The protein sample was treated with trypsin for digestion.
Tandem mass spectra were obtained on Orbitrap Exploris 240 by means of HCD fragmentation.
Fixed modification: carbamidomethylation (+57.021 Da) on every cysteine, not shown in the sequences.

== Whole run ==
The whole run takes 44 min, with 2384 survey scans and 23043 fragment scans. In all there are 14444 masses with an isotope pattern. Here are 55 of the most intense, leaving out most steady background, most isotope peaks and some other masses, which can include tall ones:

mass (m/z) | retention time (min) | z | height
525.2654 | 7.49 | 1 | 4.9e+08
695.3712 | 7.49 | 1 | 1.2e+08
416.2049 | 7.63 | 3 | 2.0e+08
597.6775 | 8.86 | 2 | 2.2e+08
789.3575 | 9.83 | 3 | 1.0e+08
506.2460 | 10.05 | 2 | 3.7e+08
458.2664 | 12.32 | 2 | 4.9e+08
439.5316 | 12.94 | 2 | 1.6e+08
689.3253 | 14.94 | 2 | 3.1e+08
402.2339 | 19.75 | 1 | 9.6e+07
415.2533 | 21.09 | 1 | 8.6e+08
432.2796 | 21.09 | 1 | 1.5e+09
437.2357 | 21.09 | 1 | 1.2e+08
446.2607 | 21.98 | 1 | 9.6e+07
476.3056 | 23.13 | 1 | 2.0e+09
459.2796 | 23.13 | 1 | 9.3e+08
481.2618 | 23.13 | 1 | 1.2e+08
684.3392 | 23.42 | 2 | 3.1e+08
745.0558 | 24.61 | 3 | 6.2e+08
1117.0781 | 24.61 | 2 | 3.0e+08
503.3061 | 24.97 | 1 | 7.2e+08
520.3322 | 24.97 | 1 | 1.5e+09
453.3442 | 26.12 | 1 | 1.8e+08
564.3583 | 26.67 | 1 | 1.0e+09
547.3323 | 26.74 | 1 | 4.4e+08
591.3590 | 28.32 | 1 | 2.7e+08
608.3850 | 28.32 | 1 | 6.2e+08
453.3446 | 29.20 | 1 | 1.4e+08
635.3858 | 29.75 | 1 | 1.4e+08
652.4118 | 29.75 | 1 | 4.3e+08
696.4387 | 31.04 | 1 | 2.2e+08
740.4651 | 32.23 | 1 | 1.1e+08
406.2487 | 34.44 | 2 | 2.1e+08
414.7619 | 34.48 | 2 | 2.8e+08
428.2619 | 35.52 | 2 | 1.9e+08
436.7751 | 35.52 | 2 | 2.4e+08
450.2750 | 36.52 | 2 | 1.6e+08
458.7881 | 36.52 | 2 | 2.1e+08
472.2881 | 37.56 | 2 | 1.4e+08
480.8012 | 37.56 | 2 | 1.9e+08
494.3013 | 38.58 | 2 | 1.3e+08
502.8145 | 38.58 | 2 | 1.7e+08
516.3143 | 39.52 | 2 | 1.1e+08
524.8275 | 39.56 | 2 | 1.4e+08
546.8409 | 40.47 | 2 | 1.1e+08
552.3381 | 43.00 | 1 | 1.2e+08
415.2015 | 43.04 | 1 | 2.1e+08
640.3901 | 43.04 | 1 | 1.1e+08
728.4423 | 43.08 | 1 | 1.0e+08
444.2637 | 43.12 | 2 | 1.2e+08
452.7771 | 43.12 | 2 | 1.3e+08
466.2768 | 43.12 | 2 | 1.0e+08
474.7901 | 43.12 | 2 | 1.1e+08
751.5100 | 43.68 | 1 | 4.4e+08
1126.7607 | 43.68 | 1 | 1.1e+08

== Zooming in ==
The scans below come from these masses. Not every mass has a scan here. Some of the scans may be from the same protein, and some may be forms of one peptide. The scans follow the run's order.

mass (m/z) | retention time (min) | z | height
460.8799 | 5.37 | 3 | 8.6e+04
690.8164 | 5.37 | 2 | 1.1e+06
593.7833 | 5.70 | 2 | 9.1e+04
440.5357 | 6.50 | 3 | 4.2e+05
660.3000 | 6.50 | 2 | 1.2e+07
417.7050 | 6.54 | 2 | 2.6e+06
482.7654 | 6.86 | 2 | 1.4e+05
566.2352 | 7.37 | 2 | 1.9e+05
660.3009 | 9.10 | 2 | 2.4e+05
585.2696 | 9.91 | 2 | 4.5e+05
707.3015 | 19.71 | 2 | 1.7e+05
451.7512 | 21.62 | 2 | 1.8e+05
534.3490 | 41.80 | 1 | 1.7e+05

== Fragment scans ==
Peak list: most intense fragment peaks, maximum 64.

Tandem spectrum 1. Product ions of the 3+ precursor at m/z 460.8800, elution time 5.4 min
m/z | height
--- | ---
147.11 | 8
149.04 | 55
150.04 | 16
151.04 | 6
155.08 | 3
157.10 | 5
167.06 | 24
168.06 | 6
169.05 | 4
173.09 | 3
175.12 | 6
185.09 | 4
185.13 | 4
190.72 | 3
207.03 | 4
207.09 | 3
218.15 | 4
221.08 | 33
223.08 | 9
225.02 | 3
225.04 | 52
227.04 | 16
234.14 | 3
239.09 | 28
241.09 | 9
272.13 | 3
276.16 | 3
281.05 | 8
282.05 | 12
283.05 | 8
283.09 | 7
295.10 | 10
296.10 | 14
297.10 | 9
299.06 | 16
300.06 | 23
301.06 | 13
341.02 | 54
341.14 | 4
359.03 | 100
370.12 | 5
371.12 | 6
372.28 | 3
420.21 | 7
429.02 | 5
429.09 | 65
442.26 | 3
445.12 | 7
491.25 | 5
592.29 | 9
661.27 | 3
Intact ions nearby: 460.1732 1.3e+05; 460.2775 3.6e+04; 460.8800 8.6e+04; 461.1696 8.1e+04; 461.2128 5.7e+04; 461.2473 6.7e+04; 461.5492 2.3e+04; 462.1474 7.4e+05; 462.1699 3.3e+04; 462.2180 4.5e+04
Sequences that fit:
#1 SPSSSSQQTASGEK [0.90]
Fragment assignments:
- y1, 147.11
- y2, 276.16
- y4, 420.21
- y5, 491.25
- y6, 592.29
- b2, 185.09
- b7, 661.27
- b4-H2O, 341.14
- a2, 157.10

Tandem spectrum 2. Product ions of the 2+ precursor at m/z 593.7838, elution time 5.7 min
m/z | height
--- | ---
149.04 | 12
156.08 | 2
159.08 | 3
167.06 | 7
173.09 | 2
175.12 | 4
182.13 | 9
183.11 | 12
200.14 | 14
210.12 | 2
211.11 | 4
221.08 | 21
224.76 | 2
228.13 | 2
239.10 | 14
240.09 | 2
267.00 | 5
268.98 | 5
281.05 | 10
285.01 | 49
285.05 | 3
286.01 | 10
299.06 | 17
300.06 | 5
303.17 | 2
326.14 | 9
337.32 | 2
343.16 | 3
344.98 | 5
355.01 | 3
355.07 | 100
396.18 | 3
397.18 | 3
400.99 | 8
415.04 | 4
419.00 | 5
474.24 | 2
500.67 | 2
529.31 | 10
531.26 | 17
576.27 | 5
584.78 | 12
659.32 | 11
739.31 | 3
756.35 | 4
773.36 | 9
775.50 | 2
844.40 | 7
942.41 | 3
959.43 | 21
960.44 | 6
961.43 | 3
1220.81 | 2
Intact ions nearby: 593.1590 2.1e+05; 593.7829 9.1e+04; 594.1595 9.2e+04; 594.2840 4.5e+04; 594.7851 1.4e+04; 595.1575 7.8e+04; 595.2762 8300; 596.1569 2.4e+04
Sequences that fit:
#1 QVDANQGGNQR [0.99]
Fragment assignments:
- y1, 175.12
- y2, 303.17
- y4, 474.24
- y5, 531.26
- y6, 659.32
- y7, 773.36
- y8, 844.40
- y9, 959.43
- b2, 228.13
- b3, 343.16
- y7-NH3, 756.35
- y9-NH3, 942.41
- b2-H2O, 210.12
- b2-NH3, 211.11
- b3-NH3, 326.14
- b4-H2O, 396.18
- a2, 200.14
- prec-H2O(2+), 584.78

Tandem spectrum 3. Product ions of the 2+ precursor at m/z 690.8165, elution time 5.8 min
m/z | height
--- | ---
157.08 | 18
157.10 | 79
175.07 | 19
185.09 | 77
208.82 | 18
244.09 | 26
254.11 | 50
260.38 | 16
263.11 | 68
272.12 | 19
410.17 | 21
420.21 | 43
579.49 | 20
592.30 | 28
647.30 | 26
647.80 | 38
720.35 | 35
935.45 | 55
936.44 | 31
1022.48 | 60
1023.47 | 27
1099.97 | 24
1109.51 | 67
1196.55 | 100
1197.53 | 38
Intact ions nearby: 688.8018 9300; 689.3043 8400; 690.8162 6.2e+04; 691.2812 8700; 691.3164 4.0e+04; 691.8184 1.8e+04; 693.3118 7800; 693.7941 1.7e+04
Same neutral mass as scan 1, in a different charge state and at about the same time. Shared peaks include scan 1's b2, y4 and y6.
Sequences that fit:
#1 SPSSSSQQTASGEK [0.99]
Fragment assignments:
- y4, 420.21
- y6, 592.30
- y7, 720.35
- y9, 935.45
- y10, 1022.48
- y11, 1109.51
- y12, 1196.55
- y13(2+), 647.30
- b2, 185.09
- b3, 272.12
- b3-H2O, 254.11
- a2, 157.10
- y13(2+) M+1, 647.80

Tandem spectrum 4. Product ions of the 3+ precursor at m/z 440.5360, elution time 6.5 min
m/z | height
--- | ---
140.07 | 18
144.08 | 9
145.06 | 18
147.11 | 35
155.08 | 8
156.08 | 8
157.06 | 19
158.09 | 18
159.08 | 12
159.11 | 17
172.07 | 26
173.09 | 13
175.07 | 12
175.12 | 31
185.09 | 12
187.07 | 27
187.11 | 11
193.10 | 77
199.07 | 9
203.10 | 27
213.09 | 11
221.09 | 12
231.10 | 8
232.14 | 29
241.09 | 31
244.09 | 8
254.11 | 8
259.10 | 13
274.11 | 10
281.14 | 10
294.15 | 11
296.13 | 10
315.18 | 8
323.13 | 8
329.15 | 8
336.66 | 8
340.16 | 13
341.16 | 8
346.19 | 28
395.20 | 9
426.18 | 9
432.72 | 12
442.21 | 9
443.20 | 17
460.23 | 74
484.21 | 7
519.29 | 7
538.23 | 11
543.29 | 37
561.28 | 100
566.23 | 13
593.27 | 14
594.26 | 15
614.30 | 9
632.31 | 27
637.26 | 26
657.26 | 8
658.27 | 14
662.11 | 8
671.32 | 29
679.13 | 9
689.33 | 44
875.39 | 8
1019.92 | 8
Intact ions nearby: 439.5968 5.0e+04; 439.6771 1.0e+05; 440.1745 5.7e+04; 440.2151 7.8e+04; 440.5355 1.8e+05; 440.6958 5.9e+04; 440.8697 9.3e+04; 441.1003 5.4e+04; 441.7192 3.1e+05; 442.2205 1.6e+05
Sequences that fit:
#1 NGSVSGEGATNNGR [0.99]
Fragment assignments:
- y1, 175.12
- y2, 232.14
- y3, 346.19
- y4, 460.23
- y5, 561.28
- y5(2+), 281.14
- y6, 632.31
- y7, 689.33
- y9, 875.39
- b2, 172.07
- b3, 259.10
- y1-NH3, 158.09
- y3-NH3, 329.15
- y4-NH3, 443.20
- y6-H2O, 614.30
- y7-H2O, 671.32
- b3-H2O, 241.09
- b4-H2O, 340.16
- b6-H2O, 484.21
- a2, 144.08
- int. GS, 145.06
- int. AT-H2O, 155.08
- int. GE-CO, 159.08
- int. SV-CO, 159.11
- int. AT, 173.09
- int. GE, 187.07
- int. SV, 187.11
- int. GEG, 244.09
- int. SGE, 274.11

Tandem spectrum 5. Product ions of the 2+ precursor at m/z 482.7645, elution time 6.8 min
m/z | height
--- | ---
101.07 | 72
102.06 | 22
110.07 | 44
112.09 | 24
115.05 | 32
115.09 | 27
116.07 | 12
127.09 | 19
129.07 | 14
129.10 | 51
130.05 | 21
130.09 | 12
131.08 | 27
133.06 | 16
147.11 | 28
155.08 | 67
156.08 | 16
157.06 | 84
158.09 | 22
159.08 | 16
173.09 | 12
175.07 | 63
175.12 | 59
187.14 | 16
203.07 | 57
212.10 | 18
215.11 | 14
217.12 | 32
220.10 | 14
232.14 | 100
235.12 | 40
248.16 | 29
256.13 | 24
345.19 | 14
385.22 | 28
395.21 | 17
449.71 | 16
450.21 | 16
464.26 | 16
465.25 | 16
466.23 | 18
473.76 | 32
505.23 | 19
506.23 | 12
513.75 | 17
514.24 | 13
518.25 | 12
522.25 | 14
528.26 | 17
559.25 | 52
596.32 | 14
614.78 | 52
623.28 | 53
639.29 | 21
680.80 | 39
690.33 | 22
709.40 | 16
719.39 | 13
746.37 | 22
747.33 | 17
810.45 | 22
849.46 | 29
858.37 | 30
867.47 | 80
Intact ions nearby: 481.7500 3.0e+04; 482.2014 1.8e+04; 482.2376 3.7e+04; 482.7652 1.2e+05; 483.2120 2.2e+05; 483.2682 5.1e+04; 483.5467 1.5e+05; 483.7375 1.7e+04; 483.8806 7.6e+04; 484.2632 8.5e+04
Sequences that fit:
#1 PGTINPHTK [0.99]
Fragment assignments:
- y1, 147.11
- y2, 248.16
- y3, 385.22
- y5, 596.32
- y6, 709.40
- y7, 810.45
- y8, 867.47
- b2, 155.08
- b3, 256.13
- y1-H2O, 129.10
- y1-NH3, 130.09
- y4-H2O, 464.26
- y8-H2O, 849.46
- b5-H2O, 465.25
- b5-NH3, 466.23
- a2, 127.09
- prec-H2O(2+), 473.76
- int. NPHT, 450.21
- Imm-H, 110.07

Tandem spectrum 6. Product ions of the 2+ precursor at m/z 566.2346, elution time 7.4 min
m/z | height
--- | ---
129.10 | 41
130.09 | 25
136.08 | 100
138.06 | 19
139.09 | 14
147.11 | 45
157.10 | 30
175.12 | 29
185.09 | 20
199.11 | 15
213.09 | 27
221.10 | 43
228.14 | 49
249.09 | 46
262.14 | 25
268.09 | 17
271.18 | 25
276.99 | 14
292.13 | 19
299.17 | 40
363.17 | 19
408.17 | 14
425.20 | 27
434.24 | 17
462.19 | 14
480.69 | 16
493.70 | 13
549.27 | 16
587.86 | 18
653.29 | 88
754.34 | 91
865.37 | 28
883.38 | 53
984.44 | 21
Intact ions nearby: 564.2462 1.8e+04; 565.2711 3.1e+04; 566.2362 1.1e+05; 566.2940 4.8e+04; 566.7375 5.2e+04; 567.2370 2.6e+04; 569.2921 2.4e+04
Sequences that fit:
#1 M[Oxidation]TETGGNYDK [0.99]
Fragment assignments:
- y1, 147.11
- y2, 262.14
- y3, 425.20
- y6, 653.29
- y7, 754.34
- y8, 883.38
- y9, 984.44
- b2, 249.09
- y1-H2O, 129.10
- y1-NH3, 130.09
- y8-H2O, 865.37
- b2-CH4SO, 185.09
- a2, 221.10
- Imm-Y, 136.08

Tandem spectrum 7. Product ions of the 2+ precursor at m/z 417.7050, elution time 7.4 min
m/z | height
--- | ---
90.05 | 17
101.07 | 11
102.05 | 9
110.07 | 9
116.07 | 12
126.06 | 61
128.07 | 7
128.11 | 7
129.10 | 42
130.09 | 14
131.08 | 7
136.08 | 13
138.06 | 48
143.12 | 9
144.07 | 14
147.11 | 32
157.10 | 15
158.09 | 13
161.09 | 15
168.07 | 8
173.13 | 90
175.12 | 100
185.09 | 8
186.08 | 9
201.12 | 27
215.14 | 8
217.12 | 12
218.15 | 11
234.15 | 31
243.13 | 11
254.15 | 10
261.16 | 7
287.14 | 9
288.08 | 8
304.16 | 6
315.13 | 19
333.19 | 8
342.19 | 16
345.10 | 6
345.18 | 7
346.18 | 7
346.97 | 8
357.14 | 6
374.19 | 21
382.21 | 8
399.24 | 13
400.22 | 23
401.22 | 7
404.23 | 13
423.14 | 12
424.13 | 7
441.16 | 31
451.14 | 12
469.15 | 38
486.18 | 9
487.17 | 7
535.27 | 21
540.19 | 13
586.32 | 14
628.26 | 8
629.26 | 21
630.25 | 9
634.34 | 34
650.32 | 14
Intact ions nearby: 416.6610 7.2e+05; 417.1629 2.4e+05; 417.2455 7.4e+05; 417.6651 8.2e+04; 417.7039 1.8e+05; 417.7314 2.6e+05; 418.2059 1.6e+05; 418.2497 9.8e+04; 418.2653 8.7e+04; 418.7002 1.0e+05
Sequences that fit:
#1 SPDM[Oxidation]VAAK [0.90]
Fragment assignments:
- y1, 147.11
- y2, 218.15
- y6, 650.32
- y7(2+), 374.19
- b2, 185.09
- y1-H2O, 129.10
- y1-NH3, 130.09
- y2-NH3, 201.12
- y6-CH4SO, 586.32
- y7-CH4SO(2+), 342.19
- a2, 157.10

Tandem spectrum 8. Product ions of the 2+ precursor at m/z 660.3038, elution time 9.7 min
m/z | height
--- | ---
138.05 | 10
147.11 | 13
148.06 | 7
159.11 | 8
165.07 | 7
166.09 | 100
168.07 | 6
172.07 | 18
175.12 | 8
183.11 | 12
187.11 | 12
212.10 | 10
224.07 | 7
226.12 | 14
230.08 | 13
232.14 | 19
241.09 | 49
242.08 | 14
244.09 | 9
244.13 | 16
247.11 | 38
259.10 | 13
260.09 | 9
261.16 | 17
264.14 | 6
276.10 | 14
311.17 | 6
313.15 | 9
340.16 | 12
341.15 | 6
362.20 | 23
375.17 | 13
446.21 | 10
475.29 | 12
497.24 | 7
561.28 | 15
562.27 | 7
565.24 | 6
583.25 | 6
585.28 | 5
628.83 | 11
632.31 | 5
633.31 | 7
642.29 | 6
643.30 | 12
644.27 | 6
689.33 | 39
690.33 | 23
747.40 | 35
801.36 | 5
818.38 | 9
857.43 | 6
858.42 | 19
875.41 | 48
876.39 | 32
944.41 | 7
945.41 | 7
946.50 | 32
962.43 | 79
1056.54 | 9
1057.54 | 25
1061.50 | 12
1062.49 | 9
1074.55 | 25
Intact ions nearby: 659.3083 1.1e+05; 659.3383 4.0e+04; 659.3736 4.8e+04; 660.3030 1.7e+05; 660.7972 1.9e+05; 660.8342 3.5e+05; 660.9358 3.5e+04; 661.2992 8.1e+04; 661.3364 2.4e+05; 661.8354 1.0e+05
Same neutral mass as scan 4, in a different charge state, but 3 min later. The peaks in common include that scan's b2, b3, y1, y2, y5, y6, y7 and y9.
Sequences that fit:
#1 NGSVSGEGATNNGR [0.99]
Fragment assignments:
- y1, 175.12
- y2, 232.14
- y5, 561.28
- y6, 632.31
- y7, 689.33
- y8, 818.38
- y9, 875.41
- y10, 962.43
- y11, 1061.50
- b2, 172.07
- b3, 259.10
- y8-NH3, 801.36
- y10-H2O, 944.41
- y10-NH3, 945.41
- b3-H2O, 241.09
- b3-NH3, 242.08
- b4-H2O, 340.16
- b4-NH3, 341.15
- int. GSV-H2O, 226.12
- int. GEG, 244.09
- int. GSV, 244.13
Further peaks fit a co-eluting peptide: VM[Oxidation]QAQGSQLTNK [z=2] - y1 147.11, b2 247.11, y2 261.16, y3 362.20, b3 375.17, b4 446.21, y4 475.29, y7 747.40, y9 946.50

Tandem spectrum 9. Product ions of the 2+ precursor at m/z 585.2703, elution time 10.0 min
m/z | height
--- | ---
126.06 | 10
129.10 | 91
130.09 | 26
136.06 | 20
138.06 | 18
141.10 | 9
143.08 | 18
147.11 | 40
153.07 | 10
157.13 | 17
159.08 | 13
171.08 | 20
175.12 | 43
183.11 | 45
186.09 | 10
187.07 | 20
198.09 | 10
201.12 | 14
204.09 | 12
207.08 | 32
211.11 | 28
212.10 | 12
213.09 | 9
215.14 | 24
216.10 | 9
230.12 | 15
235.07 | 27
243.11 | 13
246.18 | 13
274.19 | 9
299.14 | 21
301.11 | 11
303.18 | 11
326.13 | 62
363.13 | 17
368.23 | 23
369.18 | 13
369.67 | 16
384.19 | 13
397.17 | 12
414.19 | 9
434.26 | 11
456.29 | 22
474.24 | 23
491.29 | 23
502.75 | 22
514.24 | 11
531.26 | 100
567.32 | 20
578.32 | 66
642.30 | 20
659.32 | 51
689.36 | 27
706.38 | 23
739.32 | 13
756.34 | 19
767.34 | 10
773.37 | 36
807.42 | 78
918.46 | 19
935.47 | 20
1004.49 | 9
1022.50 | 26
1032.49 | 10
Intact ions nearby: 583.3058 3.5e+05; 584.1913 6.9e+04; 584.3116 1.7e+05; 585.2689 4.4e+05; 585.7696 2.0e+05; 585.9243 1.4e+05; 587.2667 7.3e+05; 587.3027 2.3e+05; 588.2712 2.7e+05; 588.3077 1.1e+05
Against scan 2, the neutral mass is about 17.03 Da lighter. Shared peaks include scan 2's y1, y2, y4, y5, y6 and y7. Moved by the same mass: scan 2's b2 to 211.11, b3 to 326.13.
Sequences that fit:
#1 [Gln->pyro-Glu]-QVDANQGGNQR [0.99]
Fragment assignments:
- y1, 175.12
- y2, 303.18
- y4, 474.24
- y5, 531.26
- y6, 659.32
- y7, 773.37
- b2, 211.11
- b3, 326.13
- b4, 397.17
- y5-NH3, 514.24
- y6-NH3, 642.30
- y7-NH3, 756.34
- y8-NH3(2+), 414.19
- a2, 183.11
- a4, 369.18
- int. QGG, 243.11
- int. DAN, 301.11

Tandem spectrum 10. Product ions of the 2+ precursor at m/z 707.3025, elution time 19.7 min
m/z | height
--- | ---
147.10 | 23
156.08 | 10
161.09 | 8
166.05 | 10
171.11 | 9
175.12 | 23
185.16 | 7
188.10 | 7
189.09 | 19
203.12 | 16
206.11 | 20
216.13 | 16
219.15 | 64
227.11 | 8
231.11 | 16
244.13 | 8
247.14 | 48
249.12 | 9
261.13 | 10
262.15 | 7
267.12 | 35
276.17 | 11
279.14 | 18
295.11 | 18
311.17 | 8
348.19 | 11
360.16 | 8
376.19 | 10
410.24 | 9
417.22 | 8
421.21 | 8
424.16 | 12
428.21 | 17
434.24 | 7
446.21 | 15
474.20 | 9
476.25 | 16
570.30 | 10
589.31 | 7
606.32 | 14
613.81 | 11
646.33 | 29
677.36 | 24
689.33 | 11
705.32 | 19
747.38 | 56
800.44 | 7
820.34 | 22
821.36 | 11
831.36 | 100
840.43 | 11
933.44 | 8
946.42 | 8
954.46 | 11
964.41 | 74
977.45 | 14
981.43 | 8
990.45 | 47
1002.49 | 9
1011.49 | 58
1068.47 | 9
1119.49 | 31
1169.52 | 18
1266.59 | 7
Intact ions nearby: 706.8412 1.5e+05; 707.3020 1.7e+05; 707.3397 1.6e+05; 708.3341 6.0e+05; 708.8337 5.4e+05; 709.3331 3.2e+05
Sequences that fit:
#1 M[Oxidation]FEGLDNDAETR [0.99]
Fragment assignments:
- y1, 175.12
- y2, 276.17
- y4, 476.25
- y6, 705.32
- y7, 820.34
- y8, 933.44
- y9, 990.45
- y10, 1119.49
- b2, 295.11
- b3, 424.16
- b2-CH4SO, 231.11
- b3-CH4SO, 360.16
- a2, 267.12
Further peaks fit a co-eluting peptide: ADSKGNYASTGVSR [z=2] - y2 262.15, y6 606.32, y7 677.36, y8 840.43, y10 1011.49

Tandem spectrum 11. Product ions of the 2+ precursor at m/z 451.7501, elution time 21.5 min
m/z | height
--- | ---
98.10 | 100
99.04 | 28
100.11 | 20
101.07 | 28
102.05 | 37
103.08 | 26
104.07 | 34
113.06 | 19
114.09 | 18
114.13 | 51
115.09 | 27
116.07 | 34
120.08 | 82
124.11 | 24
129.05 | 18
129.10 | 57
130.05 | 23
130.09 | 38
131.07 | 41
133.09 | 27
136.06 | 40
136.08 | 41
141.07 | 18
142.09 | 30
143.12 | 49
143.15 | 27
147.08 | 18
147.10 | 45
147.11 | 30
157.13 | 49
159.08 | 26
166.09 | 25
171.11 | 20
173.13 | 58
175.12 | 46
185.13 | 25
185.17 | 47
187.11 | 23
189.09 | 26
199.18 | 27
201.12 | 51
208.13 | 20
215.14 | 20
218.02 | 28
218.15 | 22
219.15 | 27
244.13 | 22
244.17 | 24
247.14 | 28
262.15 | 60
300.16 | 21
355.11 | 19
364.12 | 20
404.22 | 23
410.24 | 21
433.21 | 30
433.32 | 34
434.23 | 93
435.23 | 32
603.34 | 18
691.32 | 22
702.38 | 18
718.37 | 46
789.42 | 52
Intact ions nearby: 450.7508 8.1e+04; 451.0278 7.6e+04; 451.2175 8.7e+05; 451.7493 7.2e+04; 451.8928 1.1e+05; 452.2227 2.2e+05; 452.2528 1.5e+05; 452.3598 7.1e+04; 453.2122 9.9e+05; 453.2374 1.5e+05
Sequences that fit:
#1 LADLIDSR [0.90]
Fragment assignments:
- y1, 175.12
- y2, 262.15
- y5, 603.34
- y6, 718.37
- y7, 789.42
- b2, 185.13
- b3, 300.16
- a2, 157.13

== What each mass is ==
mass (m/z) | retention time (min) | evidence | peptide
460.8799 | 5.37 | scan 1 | SPSSSSQQTASGEK
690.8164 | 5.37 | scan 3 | SPSSSSQQTASGEK
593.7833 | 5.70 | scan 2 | QVDANQGGNQR
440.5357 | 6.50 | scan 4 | NGSVSGEGATNNGR
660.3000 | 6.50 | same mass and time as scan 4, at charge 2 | NGSVSGEGATNNGR
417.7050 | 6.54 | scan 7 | SPDM[Oxidation]VAAK
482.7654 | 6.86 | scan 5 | PGTINPHTK
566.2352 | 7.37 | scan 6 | M[Oxidation]TETGGNYDK
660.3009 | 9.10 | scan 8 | NGSVSGEGATNNGR
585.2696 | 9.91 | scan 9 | [Gln->pyro-Glu]-QVDANQGGNQR
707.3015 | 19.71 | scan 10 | M[Oxidation]FEGLDNDAETR
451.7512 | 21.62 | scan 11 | LADLIDSR
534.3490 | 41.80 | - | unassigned